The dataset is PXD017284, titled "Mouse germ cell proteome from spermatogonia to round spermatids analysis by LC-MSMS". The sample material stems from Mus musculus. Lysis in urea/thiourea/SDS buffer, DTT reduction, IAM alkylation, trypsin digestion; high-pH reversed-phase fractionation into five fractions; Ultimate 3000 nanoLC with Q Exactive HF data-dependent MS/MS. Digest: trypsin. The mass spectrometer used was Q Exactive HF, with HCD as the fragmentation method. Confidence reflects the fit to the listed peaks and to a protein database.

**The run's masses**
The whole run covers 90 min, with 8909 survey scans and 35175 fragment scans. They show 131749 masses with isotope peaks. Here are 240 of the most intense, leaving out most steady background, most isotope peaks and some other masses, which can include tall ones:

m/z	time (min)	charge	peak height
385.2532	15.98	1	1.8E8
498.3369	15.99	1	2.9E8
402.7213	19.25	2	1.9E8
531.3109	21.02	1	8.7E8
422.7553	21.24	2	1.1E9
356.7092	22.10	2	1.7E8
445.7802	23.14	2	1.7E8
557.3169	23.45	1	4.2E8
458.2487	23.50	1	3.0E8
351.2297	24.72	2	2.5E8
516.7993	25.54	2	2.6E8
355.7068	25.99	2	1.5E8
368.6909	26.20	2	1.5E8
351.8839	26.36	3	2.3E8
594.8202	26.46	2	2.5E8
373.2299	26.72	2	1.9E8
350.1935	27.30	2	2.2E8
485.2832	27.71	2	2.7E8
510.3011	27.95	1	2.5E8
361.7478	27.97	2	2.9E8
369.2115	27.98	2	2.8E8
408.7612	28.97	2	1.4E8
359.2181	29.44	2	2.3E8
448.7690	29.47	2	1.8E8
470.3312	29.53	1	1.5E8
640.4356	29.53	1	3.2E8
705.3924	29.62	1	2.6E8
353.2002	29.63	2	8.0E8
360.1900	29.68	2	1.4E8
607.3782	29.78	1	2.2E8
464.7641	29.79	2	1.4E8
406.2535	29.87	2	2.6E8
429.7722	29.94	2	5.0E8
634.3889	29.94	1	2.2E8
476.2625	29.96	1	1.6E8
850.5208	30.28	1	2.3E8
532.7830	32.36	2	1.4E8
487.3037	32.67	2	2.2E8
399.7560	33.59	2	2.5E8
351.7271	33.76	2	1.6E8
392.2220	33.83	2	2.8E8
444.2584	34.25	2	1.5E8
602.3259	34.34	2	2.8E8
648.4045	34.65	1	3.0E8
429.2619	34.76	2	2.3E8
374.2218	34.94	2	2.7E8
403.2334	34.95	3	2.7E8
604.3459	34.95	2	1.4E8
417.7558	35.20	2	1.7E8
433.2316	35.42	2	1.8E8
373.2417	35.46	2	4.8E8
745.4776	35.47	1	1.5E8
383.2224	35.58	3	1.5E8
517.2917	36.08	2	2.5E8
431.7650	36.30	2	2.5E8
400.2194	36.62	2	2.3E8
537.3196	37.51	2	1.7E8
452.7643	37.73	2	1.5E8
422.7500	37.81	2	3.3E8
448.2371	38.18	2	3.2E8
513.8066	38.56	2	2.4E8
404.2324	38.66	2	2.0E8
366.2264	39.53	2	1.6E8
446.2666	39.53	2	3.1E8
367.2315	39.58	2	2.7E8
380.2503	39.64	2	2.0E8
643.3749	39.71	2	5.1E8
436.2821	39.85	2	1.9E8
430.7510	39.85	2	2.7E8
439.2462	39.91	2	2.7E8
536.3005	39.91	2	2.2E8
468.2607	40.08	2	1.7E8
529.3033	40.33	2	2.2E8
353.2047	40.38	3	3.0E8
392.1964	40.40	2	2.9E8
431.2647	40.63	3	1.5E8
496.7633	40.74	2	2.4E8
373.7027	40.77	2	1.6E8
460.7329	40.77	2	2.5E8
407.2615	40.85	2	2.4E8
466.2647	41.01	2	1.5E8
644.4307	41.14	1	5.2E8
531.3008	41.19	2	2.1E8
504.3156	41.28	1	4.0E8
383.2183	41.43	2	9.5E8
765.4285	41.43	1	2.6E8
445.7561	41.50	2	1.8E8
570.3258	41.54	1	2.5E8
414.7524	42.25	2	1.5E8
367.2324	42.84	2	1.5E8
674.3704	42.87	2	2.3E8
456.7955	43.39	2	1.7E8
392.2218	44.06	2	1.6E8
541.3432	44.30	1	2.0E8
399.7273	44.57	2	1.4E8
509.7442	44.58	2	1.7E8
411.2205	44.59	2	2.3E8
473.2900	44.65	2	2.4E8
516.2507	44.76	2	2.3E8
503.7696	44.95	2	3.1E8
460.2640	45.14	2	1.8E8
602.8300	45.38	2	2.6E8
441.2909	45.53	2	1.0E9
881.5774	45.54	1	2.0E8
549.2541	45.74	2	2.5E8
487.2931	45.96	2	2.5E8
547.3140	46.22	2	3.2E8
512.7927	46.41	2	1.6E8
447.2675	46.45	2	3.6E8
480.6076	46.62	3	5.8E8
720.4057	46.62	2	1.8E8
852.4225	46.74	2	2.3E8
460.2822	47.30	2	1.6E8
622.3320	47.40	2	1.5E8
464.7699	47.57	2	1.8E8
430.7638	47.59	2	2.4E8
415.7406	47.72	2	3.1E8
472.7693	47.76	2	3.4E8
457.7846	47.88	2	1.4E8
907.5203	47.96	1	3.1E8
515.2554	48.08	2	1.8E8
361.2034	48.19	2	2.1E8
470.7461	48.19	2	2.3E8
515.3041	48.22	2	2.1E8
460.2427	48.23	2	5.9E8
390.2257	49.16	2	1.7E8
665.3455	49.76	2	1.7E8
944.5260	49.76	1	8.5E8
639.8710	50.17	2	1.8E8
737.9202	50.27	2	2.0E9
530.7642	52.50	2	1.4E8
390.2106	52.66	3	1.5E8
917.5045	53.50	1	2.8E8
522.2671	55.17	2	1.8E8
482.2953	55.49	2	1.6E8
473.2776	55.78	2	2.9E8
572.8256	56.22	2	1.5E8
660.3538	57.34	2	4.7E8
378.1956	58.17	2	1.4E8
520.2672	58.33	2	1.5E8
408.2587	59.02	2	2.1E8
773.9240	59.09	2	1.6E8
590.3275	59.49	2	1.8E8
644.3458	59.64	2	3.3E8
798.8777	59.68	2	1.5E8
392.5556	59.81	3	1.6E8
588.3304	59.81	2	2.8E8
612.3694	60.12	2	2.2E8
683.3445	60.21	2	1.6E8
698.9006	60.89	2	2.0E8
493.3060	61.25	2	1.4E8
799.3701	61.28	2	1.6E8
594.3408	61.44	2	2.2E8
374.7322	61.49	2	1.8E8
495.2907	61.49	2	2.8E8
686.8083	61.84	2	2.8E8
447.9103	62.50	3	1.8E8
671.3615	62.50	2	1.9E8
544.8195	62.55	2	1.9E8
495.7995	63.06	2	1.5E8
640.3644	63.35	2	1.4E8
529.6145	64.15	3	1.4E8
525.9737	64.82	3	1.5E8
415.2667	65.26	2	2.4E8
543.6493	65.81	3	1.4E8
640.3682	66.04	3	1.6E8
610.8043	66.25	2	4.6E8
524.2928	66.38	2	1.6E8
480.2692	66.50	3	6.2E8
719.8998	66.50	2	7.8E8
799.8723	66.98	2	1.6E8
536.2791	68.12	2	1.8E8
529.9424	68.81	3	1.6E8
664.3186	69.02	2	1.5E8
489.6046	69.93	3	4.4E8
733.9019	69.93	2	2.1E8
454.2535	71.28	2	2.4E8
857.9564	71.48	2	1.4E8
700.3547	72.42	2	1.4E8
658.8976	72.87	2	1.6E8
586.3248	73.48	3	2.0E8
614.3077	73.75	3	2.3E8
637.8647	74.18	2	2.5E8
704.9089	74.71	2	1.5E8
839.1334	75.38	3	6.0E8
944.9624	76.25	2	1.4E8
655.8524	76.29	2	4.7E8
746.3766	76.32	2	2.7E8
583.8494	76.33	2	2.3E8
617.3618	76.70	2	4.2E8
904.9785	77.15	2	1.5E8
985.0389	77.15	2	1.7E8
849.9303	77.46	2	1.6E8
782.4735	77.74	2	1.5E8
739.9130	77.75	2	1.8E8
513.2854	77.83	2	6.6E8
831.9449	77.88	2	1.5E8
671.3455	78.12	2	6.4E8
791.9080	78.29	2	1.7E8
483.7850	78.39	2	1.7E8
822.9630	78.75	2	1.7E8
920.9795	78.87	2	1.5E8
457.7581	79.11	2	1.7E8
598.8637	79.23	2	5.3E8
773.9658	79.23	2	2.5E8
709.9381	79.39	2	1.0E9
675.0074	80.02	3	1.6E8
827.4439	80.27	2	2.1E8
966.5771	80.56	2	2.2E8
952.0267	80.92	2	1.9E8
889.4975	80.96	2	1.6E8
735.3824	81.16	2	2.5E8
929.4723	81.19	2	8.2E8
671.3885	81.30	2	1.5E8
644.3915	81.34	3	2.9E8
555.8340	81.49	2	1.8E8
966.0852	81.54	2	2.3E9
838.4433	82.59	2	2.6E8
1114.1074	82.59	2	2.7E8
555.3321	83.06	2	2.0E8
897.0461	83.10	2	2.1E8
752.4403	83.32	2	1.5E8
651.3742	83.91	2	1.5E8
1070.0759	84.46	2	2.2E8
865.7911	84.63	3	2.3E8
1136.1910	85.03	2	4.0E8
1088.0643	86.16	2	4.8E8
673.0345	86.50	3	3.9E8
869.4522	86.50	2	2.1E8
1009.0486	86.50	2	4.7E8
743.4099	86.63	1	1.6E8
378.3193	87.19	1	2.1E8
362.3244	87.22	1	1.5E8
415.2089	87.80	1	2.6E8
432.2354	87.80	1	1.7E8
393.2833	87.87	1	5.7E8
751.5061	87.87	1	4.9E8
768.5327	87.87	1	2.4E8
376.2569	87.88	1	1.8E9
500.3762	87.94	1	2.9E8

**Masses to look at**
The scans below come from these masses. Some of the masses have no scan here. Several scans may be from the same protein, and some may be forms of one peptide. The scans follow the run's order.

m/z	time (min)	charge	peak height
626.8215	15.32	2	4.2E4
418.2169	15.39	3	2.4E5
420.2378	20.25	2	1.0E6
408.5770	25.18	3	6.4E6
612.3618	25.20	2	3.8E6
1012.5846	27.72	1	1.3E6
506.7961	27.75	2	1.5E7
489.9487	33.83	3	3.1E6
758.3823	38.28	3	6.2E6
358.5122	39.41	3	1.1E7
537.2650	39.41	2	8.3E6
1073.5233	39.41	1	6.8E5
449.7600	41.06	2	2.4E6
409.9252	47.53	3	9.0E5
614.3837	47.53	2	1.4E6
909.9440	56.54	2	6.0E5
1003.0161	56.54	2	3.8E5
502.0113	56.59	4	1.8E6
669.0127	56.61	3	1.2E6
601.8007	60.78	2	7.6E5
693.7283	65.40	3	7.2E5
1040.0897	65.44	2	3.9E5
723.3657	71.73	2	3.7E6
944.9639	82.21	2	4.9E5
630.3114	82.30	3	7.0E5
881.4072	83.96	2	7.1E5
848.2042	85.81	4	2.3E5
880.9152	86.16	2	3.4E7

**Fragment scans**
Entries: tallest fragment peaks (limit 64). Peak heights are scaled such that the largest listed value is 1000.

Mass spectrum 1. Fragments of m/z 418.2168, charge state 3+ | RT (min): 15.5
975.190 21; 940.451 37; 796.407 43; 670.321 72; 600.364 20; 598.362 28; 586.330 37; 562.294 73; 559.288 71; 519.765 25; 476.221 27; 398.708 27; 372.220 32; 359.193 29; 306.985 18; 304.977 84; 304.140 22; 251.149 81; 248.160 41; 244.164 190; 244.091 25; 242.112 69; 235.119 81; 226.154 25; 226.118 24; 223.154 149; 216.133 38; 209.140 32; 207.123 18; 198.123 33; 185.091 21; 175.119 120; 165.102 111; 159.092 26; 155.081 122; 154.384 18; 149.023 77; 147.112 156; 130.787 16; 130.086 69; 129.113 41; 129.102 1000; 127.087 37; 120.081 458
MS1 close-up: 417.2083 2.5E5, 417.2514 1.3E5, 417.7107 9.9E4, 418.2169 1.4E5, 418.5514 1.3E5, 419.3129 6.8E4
What each peak is: 147.112 y1 +K; 248.160 y2 +T; 562.294 y4 +WQ; 796.407 y6 +PH; 398.708 y6^2+; 940.451 y8 +GS; 216.133 b2 +SK; 129.102 y1-H2O; 130.086 y1-NH3; 359.193 y3-NH3; 198.123 b2-H2O; 159.092 W immonium
Plausible peptides:
* SKPGSPHWQTK, 0.90
From: Mediator of RNA polymerase II transcription subunit 17 (Med17, Q8VCD5)

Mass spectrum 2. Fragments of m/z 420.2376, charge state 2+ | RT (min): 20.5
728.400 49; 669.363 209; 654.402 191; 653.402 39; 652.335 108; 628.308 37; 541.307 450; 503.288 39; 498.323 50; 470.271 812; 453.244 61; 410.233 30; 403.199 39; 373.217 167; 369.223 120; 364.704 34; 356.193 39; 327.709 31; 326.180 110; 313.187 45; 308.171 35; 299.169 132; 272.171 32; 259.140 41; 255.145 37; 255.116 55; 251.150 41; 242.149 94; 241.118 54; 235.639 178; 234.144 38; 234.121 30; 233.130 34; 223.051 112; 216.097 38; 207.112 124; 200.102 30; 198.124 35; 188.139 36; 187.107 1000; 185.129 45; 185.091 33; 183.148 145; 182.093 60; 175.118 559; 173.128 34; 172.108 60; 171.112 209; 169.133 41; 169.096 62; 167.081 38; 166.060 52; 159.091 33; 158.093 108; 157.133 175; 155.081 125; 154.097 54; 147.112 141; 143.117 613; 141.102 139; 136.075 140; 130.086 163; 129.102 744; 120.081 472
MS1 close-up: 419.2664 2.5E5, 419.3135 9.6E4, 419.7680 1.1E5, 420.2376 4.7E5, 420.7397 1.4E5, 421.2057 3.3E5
What each peak is: 175.118 y1 +R; 373.217 y3 +PT; 470.271 y4 +P; 235.639 y4^2+; 541.307 y5 +A; 669.363 y6 +Q; 171.112 b2 +AV; 299.169 b3 +Q; 158.093 y1-NH3; 259.140 y2-NH3; 356.193 y3-NH3; 453.244 y4-NH3; 652.335 y6-NH3; 326.180 y6-H2O^2+; 143.117 a2; 141.102 int. AP-CO; 169.096 int. AP; 172.108 int. QA-CO; 200.102 int. QA
Plausible peptides:
* AVQAPPTR, 0.25
* AVQPAPTR, 0.20
These differ by one swap of neighbours.

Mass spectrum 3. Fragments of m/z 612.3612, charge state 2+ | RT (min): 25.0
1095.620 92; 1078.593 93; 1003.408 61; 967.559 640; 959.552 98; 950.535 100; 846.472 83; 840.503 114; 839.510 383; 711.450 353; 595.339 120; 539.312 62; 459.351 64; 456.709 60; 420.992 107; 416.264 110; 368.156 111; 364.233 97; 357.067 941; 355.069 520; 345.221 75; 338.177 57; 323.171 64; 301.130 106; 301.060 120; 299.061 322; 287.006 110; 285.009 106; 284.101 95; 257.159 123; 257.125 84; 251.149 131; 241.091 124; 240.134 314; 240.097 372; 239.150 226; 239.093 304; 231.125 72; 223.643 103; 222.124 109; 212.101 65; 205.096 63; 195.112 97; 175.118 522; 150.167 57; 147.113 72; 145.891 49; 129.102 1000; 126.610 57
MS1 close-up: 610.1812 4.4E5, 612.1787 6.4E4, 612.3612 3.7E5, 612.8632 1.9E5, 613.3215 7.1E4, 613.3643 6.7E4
What each peak is: 175.118 y1 +R; 345.221 y3 +GI; 416.264 y4 +A; 711.450 y7 +VPV; 839.510 y8 +Q; 967.559 y9 +Q; 1095.620 y10 +Q; 257.159 b2 +KQ; 950.535 y9-NH3; 1078.593 y10-NH3; 239.150 b2-H2O; 240.134 b2-NH3
Plausible peptides:
* KQQQVPVAGIR, 0.99
From: Mediator of RNA polymerase II transcription subunit 20 (Med20, Q9R0X0)

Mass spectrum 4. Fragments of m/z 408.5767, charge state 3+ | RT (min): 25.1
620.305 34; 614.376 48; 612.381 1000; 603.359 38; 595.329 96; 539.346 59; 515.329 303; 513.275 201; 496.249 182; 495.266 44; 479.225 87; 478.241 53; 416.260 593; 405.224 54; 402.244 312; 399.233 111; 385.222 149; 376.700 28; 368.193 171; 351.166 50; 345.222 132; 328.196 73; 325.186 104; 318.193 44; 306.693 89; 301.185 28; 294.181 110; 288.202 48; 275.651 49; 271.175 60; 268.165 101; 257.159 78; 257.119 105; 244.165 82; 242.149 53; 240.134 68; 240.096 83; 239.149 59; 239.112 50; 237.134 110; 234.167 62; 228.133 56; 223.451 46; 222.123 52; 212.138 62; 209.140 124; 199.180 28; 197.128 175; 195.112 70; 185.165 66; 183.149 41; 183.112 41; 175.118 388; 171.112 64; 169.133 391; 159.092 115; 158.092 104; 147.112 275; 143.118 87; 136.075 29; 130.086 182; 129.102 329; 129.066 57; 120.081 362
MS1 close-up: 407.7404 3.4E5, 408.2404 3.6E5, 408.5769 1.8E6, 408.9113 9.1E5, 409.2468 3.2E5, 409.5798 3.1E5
The same neutral mass as scan 3, in a different charge state and at about the same time. Recurring here: that scan's b2, y1, y3 and y4.
What each peak is: 175.118 y1 +R; 288.202 y2 +I; 345.222 y3 +G; 416.260 y4 +A; 515.329 y5 +V; 612.381 y6 +P; 306.693 y6^2+; 257.159 b2 +KQ; 385.222 b3 +Q; 513.275 b4 +Q; 158.092 y1-NH3; 271.175 y2-NH3; 328.196 y3-NH3; 399.233 y4-NH3; 239.149 b2-H2O; 240.134 b2-NH3; 120.081 b2-H2O^2+; 368.193 b3-NH3; 495.266 b4-H2O; 496.249 b4-NH3; 129.066 int. AG; 143.118 int. VA-CO; 169.133 int. VP-CO; 171.112 int. VA; 197.128 int. VP; 228.133 int. QV; 242.149 int. AGI; 268.165 int. PVA; 325.186 int. QVP
Plausible peptides:
* KQQQVPVAGIR, 0.99
From: Mediator of RNA polymerase II transcription subunit 20 (Med20, Q9R0X0)

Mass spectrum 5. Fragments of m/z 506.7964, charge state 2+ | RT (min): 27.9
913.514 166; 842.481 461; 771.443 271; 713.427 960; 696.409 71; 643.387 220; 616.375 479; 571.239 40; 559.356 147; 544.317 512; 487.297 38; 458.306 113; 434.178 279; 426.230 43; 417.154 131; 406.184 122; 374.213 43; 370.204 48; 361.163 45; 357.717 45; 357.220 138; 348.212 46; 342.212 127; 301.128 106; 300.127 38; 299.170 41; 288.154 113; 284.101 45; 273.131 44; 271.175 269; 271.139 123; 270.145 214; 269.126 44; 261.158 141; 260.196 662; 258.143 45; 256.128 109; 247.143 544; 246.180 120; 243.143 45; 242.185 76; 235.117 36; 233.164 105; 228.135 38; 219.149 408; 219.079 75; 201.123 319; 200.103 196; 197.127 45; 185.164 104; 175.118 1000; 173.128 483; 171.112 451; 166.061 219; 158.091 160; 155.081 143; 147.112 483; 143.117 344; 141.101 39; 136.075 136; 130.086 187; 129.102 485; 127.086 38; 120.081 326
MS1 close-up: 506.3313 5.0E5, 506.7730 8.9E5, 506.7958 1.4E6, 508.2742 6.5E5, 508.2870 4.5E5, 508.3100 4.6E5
What each peak is: 175.118 y1 +R; 374.213 y3 +AQ; 487.297 y4 +L; 544.317 y5 +G; 643.387 y6 +V; 357.717 y7^2+ +A; 771.443 y8 +G; 842.481 y9 +A; 913.514 y10 +A; 171.112 b2 +VA; 299.170 b4 +AG; 370.204 b5 +A; 158.091 y1-NH3; 143.117 a2; 271.175 a4; 342.212 a5; 200.103 int. AAG; 228.135 int. GAV; 271.139 int. AAGA
Plausible peptides:
* VAAGAVGLAQR, 0.99
From: Medium-chain specific acyl-CoA dehydrogenase, mitochondrial (Acadm, P45952)

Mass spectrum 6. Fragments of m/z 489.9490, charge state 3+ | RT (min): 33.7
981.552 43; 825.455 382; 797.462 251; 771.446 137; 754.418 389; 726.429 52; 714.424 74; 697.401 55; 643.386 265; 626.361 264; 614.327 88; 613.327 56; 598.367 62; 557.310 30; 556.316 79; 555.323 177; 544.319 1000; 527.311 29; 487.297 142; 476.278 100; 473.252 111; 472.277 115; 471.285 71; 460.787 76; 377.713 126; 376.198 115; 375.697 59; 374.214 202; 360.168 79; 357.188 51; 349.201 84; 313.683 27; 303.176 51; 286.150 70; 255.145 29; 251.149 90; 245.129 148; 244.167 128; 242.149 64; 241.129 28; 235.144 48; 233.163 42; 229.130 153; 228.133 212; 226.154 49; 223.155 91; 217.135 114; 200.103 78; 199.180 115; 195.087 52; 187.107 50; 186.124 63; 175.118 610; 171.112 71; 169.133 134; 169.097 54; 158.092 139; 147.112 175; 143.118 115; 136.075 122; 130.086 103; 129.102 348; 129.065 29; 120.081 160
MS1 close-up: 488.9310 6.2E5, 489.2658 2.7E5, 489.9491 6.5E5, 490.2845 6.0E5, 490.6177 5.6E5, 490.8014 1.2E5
Relative to scan 5, the neutral mass is about 455.25 Da heavier. Shared peaks include scan 5's y1, y3, y4, y5, y6 and y8. Moved by the same mass: that scan's b2 to 626.361 (b6 here), b4 to 754.418 (b8 here), b5 to 825.455 (b9 here).
What each peak is: 175.118 y1 +R; 303.176 y2 +Q; 374.214 y3 +A; 487.297 y4 +L; 544.319 y5 +G; 643.386 y6 +V; 714.424 y7 +A; 771.446 y8 +G; 555.323 b5; 626.361 b6 +A; 313.683 b6^2+; 697.401 b7 +A; 349.201 b7^2+; 754.418 b8 +G; 377.713 b8^2+; 825.455 b9 +A; 981.552 b11 +VG; 158.092 y1-NH3; 286.150 y2-NH3; 357.188 y3-NH3; 241.129 b2-NH3; 598.367 a6; 797.462 a9; 129.065 int. AG; 143.118 int. VA-CO; 171.112 int. VA; 200.103 int. AQ; 228.133 int. GAV; 242.149 int. VAA
Plausible peptides:
* TRPTVAAGAVGLAQR, 0.99
From: Medium-chain specific acyl-CoA dehydrogenase, mitochondrial (Acadm, P45952)

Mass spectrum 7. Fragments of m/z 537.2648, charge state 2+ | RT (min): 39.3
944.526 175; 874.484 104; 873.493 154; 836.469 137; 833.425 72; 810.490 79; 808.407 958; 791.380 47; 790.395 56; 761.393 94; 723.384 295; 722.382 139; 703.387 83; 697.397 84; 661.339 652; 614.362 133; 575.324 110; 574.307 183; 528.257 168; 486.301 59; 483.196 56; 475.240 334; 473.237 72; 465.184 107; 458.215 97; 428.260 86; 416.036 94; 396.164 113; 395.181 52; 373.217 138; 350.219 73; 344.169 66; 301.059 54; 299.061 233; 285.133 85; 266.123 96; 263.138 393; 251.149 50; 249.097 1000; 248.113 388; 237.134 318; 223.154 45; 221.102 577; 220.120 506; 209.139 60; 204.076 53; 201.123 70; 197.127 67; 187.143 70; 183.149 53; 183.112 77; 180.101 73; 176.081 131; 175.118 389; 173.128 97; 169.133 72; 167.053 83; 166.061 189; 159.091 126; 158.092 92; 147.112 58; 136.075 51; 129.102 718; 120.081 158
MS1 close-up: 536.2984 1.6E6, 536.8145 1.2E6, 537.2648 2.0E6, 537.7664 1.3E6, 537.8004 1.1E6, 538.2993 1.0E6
What each peak is: 175.118 y1 +R; 475.240 y4 +GGW; 574.307 y5 +V; 661.339 y6 +S; 808.407 y7 +F; 473.237 y8^2+ +H; 266.123 b2 +QH; 158.092 y1-NH3; 344.169 y2-NH3; 458.215 y4-NH3; 790.395 y7-H2O; 791.380 y7-NH3; 248.113 b2-H2O; 249.097 b2-NH3; 395.181 b3-H2O; 396.164 b3-NH3; 483.196 b4-NH3; 528.257 parent-H2O^2+; 285.133 int. HF; 120.081 F immonium; 159.091 W immonium
Plausible peptides:
* QHFSVGGWR, 0.99
From: (E3-independent) E2 ubiquitin-conjugating enzyme UBE2O (Ube2o, Q6ZPJ3)

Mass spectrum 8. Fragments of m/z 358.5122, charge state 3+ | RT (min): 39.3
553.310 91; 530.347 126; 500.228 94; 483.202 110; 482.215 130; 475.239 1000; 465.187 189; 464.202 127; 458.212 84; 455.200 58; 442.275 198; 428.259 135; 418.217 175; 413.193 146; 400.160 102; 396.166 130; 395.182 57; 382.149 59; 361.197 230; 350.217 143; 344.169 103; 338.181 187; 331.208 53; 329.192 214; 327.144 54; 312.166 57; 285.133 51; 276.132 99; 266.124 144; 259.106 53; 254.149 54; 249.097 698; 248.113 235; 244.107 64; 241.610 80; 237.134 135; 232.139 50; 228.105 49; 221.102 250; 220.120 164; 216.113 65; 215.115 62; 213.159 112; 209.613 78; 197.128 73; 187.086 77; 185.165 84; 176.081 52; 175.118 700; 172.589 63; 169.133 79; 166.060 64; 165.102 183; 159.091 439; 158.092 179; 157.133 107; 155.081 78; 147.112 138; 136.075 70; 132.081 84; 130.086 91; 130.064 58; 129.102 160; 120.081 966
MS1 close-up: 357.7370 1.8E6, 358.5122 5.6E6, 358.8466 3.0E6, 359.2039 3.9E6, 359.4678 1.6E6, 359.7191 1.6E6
The same neutral mass as scan 7, at another charge and at about the same time. Shared peaks include that scan's b2, y1 and y4.
What each peak is: 175.118 y1 +R; 361.197 y2 +W; 418.217 y3 +G; 209.613 y3^2+; 475.239 y4 +G; 266.124 b2 +QH; 413.193 b3 +F; 500.228 b4 +S; 158.092 y1-NH3; 344.169 y2-NH3; 172.589 y2-NH3^2+; 458.212 y4-NH3; 248.113 b2-H2O; 249.097 b2-NH3; 395.182 b3-H2O; 396.166 b3-NH3; 482.215 b4-H2O; 483.202 b4-NH3; 241.610 b4-H2O^2+; 216.113 int. GW-CO; 244.107 int. GW; 285.133 int. HF; 120.081 F immonium; 159.091 W immonium
Plausible peptides:
* QHFSVGGWR, 0.99
From: (E3-independent) E2 ubiquitin-conjugating enzyme UBE2O (Ube2o, Q6ZPJ3)

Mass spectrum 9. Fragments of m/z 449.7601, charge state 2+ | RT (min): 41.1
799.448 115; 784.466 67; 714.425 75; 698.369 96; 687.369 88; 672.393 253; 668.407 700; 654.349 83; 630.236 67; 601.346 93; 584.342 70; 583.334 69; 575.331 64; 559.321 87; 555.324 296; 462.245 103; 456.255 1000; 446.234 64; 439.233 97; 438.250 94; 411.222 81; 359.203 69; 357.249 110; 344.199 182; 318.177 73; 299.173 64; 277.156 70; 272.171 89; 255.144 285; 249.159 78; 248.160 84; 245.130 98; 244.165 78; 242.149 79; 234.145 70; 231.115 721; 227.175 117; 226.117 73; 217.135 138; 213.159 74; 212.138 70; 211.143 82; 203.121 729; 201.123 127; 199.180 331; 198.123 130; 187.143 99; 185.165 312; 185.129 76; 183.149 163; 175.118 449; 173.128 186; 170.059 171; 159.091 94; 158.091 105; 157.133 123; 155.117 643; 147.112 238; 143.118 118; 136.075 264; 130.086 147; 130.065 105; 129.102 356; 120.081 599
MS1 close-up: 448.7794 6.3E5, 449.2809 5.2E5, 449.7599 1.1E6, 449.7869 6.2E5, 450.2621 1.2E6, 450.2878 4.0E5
What each peak is: 175.118 y1 +R; 272.171 y2 +P; 359.203 y3 +S; 456.255 y4 +P; 555.324 y5 +V; 668.407 y6 +L; 799.448 y7 +M; 231.115 b2 +VM; 344.199 b3 +L; 158.091 y1-NH3; 255.144 y2-NH3; 439.233 y4-NH3; 203.121 a2; 185.165 int. LV-CO; 213.159 int. LV; 217.135 int. ML-CO; 245.130 int. ML
Plausible peptides:
* VMLVPSPR, 0.99
From: Bridge-like lipid transfer protein family member 1 (Bltp1, A2AAE1)

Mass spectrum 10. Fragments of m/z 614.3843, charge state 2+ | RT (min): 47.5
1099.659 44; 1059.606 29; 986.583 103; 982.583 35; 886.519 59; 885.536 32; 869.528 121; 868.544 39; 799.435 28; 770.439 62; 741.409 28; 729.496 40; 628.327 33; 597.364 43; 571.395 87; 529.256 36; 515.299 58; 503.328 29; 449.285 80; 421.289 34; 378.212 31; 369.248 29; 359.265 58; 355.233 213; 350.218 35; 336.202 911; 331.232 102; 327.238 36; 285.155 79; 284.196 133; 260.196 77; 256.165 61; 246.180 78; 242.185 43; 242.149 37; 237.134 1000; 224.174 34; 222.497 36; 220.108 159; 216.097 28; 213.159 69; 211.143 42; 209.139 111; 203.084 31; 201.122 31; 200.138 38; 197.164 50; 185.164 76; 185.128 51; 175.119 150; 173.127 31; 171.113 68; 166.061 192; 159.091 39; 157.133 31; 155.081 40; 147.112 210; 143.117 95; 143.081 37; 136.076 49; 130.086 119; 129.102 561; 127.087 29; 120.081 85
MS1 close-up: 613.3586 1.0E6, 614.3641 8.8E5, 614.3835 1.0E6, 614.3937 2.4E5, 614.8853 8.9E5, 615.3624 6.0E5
What each peak is: 147.112 y1 +K; 246.180 y2 +V; 359.265 y3 +L; 885.536 y8; 986.583 y9 +T; 1099.659 y10 +L; 242.185 b2 +KL; 770.439 b7; 982.583 b9 +VL; 129.102 y1-H2O; 130.086 y1-NH3; 224.174 b2-H2O
Plausible peptides:
* KLTAENLVLVK, 0.90
From: CAP-GLY domain containing linker protein 1 (Clip1, F7CB97)

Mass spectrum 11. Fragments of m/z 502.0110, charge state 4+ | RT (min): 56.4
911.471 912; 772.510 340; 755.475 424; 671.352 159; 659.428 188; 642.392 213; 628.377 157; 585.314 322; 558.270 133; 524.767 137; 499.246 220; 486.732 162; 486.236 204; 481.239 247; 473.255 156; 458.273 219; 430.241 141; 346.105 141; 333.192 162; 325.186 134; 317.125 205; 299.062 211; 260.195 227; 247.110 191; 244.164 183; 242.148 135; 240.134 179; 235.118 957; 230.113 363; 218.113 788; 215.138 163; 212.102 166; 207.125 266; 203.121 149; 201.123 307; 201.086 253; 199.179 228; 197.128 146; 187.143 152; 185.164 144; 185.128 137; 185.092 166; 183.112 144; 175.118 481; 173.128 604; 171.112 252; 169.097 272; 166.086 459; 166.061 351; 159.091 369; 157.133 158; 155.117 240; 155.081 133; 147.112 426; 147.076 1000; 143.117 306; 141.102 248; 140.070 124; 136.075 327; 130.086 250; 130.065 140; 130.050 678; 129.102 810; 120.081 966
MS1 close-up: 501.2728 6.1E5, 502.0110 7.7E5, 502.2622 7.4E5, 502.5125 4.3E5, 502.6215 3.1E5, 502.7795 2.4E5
What each peak is: 147.112 y1 +K; 585.314 y5; 911.471 y9; 524.767 y10^2+ +H; 230.113 b2 +QT; 129.102 y1-H2O; 130.086 y1-NH3; 212.102 b2-H2O; 325.186 b3-H2O; 499.246 b5-H2O; 120.081 F immonium
Plausible peptides:
* QTLSSIVMPHPASAPFGHK, 0.90
From: Mediator of RNA polymerase II transcription subunit 17 (Med17, Q8VCD5)

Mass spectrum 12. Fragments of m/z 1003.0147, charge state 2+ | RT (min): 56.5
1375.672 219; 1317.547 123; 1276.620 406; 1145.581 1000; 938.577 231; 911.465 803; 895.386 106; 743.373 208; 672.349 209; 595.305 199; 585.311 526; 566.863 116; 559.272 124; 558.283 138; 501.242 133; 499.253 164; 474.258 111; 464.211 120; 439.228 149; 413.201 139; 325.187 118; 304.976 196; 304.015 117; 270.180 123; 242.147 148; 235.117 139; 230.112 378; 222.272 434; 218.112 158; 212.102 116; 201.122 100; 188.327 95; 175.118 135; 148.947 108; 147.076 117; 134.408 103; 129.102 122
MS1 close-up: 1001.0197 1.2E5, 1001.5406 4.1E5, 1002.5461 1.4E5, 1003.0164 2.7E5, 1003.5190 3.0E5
Same neutral mass as scan 11, at another charge and at about the same time. The peaks in common include that scan's b2, y5 and y9.
What each peak is: 585.311 y5; 743.373 y7 +SA; 911.465 y9 +PA; 1145.581 y11 +PH; 1276.620 y12 +M; 1375.672 y13 +V; 230.112 b2 +QT; 129.102 y1-H2O; 212.102 b2-H2O; 325.187 b3-H2O; 413.201 b4-NH3; 499.253 b5-H2O; 201.122 int. LS; 235.117 int. PH
Plausible peptides:
* QTLSSIVMPHPASAPFGHK, 0.90
From: Mediator of RNA polymerase II transcription subunit 17 (Med17, Q8VCD5)

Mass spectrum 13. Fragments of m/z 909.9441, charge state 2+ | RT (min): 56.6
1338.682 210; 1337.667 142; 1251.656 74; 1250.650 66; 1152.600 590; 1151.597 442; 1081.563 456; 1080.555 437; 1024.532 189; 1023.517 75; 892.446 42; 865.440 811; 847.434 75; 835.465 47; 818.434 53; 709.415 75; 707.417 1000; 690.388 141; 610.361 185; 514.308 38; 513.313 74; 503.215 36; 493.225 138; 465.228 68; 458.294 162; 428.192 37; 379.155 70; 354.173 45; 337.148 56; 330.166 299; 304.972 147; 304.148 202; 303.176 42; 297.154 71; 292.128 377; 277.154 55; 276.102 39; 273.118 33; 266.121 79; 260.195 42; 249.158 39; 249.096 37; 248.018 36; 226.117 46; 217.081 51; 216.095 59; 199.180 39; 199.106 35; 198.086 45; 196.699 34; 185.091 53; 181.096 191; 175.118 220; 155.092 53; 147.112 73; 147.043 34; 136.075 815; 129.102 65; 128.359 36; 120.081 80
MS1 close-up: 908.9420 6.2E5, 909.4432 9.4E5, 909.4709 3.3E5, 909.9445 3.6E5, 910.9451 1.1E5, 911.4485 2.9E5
What each peak is: 175.118 y1 +R; 303.176 y2 +Q; 513.313 y4 +PL; 610.361 y5 +P; 707.417 y6 +P; 835.465 y7 +Q; 1080.555 y10 +GGM; 1151.597 y11 +A; 1250.650 y12 +V; 690.388 y6-NH3; 136.075 Y immonium; 1081.563 y10 isotope; 1152.600 y11 isotope; 1251.656 y12 isotope
Plausible peptides:
* GMYQSVAGGMQPPPLQR at M+2, 0.99
From: Transcriptional regulator ATRX (Atrx, Q61687)

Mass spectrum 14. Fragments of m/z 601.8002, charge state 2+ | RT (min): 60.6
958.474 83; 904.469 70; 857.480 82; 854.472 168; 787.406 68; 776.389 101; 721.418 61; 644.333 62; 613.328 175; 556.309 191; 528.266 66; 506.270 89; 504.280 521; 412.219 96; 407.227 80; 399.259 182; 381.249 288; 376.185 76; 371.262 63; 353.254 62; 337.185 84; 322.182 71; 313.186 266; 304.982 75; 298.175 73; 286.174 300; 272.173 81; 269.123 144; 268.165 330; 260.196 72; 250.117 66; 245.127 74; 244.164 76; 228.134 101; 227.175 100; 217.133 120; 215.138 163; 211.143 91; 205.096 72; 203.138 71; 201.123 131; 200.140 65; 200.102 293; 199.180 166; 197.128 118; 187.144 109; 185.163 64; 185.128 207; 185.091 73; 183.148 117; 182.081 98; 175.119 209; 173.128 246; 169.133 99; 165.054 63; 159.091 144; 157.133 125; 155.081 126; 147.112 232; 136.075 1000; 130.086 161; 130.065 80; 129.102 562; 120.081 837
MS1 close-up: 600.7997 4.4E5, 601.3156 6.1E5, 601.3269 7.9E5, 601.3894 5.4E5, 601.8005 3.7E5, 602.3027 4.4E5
What each peak is: 147.112 y1 +K; 407.227 y3 +PY; 504.280 y4 +P; 787.406 y6 +PW; 958.474 y8 +GN; 528.266 y9^2+ +P; 245.127 b2 +FP; 129.102 y1-H2O; 130.086 y1-NH3; 217.133 a2; 269.123 int. PGN; 120.081 F immonium; 136.075 Y immonium; 159.091 W immonium
Plausible peptides:
* FPGNPWPPYK, 0.99
From: E3 ubiquitin-protein ligase UBR3 (Ubr3, Q5U430)

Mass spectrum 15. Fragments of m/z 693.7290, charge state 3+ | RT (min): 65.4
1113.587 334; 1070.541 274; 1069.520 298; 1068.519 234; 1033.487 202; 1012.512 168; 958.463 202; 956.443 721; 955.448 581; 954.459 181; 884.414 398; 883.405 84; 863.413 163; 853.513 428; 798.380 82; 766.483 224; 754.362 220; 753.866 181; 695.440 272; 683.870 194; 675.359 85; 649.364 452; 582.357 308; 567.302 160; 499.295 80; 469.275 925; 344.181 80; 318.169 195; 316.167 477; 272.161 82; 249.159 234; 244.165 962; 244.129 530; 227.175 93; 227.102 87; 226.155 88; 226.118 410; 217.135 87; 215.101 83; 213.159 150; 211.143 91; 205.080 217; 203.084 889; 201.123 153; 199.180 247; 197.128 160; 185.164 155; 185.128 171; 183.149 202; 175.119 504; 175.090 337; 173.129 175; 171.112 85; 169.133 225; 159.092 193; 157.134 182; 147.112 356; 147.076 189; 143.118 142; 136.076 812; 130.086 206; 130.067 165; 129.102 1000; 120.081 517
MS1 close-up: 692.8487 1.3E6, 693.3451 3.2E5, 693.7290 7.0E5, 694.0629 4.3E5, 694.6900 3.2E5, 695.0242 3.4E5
What each peak is: 147.112 y1 +K; 244.165 y2 +P; 469.275 y4 +PQ; 582.357 y5 +L; 695.440 y6 +L; 766.483 y7 +A; 853.513 y8 +S; 1113.587 b12; 129.102 y1-H2O; 130.086 y1-NH3; 226.155 y2-H2O; 211.143 b2-NH3; 683.870 b15-H2O^2+; 272.161 int. TGL
Plausible peptides:
* KVVLQGSGEGTGLSALLPQPK, 0.90
From: Papillary Renal Cell carcinoma (Translocation-associated) (Prcc, Q9EQC8)

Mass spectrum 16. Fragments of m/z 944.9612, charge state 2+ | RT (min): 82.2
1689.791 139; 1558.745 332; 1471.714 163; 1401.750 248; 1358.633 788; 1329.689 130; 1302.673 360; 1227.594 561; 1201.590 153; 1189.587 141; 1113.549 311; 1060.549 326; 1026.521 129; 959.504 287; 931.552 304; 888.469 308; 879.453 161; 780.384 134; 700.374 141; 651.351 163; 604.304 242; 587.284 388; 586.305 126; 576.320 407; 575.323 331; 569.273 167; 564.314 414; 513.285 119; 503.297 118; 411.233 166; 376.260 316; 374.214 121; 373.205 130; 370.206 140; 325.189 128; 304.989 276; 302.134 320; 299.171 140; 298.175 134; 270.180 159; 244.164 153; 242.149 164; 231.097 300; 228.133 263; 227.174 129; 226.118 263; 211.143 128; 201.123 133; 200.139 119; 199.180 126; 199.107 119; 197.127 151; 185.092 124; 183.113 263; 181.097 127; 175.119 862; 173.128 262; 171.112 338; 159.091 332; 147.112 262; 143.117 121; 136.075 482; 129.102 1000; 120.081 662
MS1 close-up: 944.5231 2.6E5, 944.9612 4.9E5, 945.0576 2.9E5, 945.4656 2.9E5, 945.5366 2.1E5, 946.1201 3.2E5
What each peak is: 175.119 y1 +R; 564.314 y4 +IFE; 780.384 y6 +TD; 879.453 y7 +V; 1026.521 y8 +F; 1113.549 y9 +S; 1227.594 y10 +N; 1358.633 y11 +M; 1471.714 y12 +I; 1558.745 y13 +S; 1689.791 y14 +M; 200.139 b2 +KA; 183.113 b2-NH3; 513.285 b5-H2O; 120.081 F immonium
Plausible peptides:
* KAMSIMNSFVTDIFER, 0.99
From: Histone H2B type 1-A (H2bc1, P70696)

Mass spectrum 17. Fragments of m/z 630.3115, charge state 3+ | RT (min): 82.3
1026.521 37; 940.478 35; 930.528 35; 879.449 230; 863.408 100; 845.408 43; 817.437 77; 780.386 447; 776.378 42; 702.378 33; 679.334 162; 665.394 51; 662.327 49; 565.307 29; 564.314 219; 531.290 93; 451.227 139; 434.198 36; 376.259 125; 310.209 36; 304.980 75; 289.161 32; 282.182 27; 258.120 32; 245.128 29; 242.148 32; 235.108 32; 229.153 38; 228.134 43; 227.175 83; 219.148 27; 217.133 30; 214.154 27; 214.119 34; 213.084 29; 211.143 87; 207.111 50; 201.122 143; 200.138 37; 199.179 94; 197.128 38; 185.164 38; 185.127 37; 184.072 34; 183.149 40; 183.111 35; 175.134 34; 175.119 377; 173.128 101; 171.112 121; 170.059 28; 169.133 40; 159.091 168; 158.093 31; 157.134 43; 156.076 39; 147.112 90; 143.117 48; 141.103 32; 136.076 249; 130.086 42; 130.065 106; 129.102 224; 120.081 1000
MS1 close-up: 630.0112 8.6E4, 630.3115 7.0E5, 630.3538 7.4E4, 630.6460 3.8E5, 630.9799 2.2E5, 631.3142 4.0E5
The same neutral mass as scan 16, at another charge and at about the same time. The peaks in common include that scan's b2, y1, y4, y6, y7 and y8.
What each peak is: 175.119 y1 +R; 451.227 y3 +FE; 564.314 y4 +I; 679.334 y5 +D; 780.386 y6 +T; 879.449 y7 +V; 1026.521 y8 +F; 845.408 y14^2+; 200.138 b2 +KA; 531.290 b5 +MSI; 662.327 b6 +M; 776.378 b7 +N; 863.408 b8 +S; 158.093 y1-NH3; 434.198 y3-NH3; 183.111 b2-NH3; 173.128 int. SI-CO; 201.122 int. SI; 207.111 int. SF-CO; 235.108 int. SF; 120.081 F immonium
Plausible peptides:
* KAMSIMNSFVTDIFER, 0.99
From: Histone H2B type 1-A (H2bc1, P70696)

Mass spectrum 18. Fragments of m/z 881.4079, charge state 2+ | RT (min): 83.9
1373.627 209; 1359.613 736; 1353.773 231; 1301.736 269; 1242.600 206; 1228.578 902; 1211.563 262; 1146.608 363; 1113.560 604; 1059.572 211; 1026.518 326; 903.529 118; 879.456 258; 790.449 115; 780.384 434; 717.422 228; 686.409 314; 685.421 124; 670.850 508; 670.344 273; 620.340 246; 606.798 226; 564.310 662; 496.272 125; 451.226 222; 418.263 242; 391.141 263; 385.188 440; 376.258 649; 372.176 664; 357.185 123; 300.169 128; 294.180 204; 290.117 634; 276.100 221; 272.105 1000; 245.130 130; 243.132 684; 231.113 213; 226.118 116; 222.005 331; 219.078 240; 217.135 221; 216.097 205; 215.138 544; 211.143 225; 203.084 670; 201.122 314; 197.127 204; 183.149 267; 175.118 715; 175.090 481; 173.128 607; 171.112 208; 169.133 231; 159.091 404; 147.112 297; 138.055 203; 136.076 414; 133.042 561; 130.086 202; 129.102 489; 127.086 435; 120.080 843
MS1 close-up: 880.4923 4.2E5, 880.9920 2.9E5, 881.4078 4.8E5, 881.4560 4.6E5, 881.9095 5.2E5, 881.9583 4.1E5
Relative to scan 16, the neutral mass is about 127.11 Da lighter. Shared peaks include that scan's y1, y4, y6, y7, y8 and y9.
What each peak is: 175.118 y1 +R; 451.226 y3 +FE; 564.310 y4 +I; 780.384 y6 +TD; 879.456 y7 +V; 1026.518 y8 +F; 1113.560 y9 +S; 1228.578 y10 +N[+0.9840]; 1359.613 y11 +M; 203.084 b2 +AM; 290.117 b3 +S; 1211.563 y10-NH3; 272.105 b3-H2O; 385.188 b4-H2O; 175.090 a2; 120.080 F immonium
Plausible peptides:
* AMSIMN[+0.9840]SFVTDIFER, 0.99
From: Histone H2B type 1-A (H2bc1, P70696)

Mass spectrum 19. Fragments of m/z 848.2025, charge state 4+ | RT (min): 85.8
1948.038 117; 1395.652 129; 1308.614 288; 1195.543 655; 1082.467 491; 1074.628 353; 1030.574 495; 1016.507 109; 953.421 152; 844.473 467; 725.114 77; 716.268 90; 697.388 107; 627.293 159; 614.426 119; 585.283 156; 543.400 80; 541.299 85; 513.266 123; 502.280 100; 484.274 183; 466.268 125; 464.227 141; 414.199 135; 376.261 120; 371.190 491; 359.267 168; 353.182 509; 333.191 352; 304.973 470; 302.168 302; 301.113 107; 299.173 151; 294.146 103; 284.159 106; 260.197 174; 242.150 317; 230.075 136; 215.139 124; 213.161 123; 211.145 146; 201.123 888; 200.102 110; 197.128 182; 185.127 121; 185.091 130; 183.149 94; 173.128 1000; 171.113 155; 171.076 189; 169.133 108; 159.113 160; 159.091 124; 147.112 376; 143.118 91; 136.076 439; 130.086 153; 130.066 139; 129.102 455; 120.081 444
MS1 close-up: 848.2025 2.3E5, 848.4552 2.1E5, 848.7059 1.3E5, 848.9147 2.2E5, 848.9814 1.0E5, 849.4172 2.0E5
What each peak is: none
Plausible peptides: unknown

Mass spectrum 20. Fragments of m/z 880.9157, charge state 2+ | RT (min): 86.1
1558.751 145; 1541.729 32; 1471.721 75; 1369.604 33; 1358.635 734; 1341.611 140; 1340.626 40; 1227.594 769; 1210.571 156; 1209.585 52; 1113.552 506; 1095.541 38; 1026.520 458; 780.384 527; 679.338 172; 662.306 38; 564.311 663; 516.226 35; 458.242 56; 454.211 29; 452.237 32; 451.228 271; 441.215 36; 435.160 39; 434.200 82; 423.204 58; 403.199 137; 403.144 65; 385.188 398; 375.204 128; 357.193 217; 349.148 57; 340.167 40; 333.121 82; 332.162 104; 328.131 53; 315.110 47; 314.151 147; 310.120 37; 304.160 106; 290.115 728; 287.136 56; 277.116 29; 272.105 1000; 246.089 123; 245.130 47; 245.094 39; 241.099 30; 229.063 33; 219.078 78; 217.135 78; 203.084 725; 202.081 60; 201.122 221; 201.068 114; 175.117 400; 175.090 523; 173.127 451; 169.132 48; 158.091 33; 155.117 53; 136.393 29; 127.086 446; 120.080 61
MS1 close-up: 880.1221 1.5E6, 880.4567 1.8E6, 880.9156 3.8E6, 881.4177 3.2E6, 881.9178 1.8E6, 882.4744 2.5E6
Against scan 18, the neutral mass is about 0.98 Da lighter. Shared peaks include that scan's b2, b3, y1, y3, y4, y6, y8 and y9. Shifted by that mass: scan 18's y10 to 1227.594, y11 to 1358.635.
What each peak is: 175.117 y1 +R; 304.160 y2 +E; 451.228 y3 +F; 564.311 y4 +I; 679.338 y5 +D; 780.384 y6 +T; 1026.520 y8 +FV; 1113.552 y9 +S; 1227.594 y10 +N; 1358.635 y11 +M; 1471.721 y12 +I; 1558.751 y13 +S; 203.084 b2 +AM; 290.115 b3 +S; 403.199 b4 +I; 158.091 y1-NH3; 287.136 y2-NH3; 434.200 y3-NH3; 662.306 y5-NH3; 1095.541 y9-H2O; 1209.585 y10-H2O; 1210.571 y10-NH3; 1340.626 y11-H2O; 1341.611 y11-NH3; 1541.729 y13-NH3; 272.105 b3-H2O; 385.188 b4-H2O; 516.226 b5-H2O; 175.090 a2; 375.204 a4; 173.127 int. SI-CO; 201.068 int. MS-H2O; 201.122 int. SI; 202.081 int. NS; 217.135 int. IM-CO; 219.078 int. MS; 245.130 int. IM; 246.089 int. MN; 277.116 int. FE; 314.151 int. MSI-H2O; 315.110 int. MNS-H2O; 332.162 int. MSI; 333.121 int. MNS; 349.148 int. NSF; 120.080 F immonium
Plausible peptides:
* AMSIMNSFVTDIFER, 0.99
From: Histone H2B type 1-A (H2bc1, P70696)

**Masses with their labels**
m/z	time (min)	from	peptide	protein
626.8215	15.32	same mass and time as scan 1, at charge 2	SKPGSPHWQTK	Med17
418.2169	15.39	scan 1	SKPGSPHWQTK	Med17
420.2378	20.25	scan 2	AVQAPPTR (only a guess)	-
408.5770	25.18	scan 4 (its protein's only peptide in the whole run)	KQQQVPVAGIR	Med20 (rests on one peptide)
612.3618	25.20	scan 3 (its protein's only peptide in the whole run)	KQQQVPVAGIR	Med20 (rests on one peptide)
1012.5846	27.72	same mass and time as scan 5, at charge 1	VAAGAVGLAQR	Acadm
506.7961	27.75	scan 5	VAAGAVGLAQR	Acadm
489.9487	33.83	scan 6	TRPTVAAGAVGLAQR	Acadm
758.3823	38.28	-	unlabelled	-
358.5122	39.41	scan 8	QHFSVGGWR	Ube2o
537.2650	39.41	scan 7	QHFSVGGWR	Ube2o
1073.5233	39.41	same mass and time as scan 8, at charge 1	QHFSVGGWR	Ube2o
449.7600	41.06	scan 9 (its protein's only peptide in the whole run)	VMLVPSPR	Bltp1 (rests on one peptide)
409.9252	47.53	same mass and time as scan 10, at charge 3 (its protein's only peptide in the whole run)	KLTAENLVLVK	Clip1 (rests on one peptide)
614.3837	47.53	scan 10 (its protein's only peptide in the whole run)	KLTAENLVLVK	Clip1 (rests on one peptide)
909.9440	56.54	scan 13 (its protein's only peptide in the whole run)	GMYQSVAGGMQPPPLQR at M+2	Atrx (rests on one peptide)
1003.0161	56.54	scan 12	QTLSSIVMPHPASAPFGHK	Med17
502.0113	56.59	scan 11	QTLSSIVMPHPASAPFGHK	Med17
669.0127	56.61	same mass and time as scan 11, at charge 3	QTLSSIVMPHPASAPFGHK	Med17
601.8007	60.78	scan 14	FPGNPWPPYK	Ubr3
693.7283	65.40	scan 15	KVVLQGSGEGTGLSALLPQPK	Prcc
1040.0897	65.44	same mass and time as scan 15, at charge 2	KVVLQGSGEGTGLSALLPQPK	Prcc
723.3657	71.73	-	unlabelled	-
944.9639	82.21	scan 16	KAMSIMNSFVTDIFER	H2bc1
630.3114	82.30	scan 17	KAMSIMNSFVTDIFER	H2bc1
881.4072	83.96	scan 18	AMSIMN[+0.9840]SFVTDIFER	H2bc1
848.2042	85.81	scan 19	unlabelled	-
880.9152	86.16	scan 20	AMSIMNSFVTDIFER	H2bc1

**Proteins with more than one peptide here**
- Scans 1, 11 and 12: 2 peptides of Mediator of RNA polymerase II transcription subunit 17 (Med17, Q8VCD5). These scans cover residues 282-292 and 383-401 of its 649 residues.
- Scans 5 and 6: 2 peptides of Medium-chain specific acyl-CoA dehydrogenase, mitochondrial (Acadm, P45952). These scans cover residues 280-294 of its 421 residues.
- Scans 16, 17, 18 and 20: 2 peptides of Histone H2B type 1-A (H2bc1, P70696). These scans cover residues 59-74 of its 127 residues.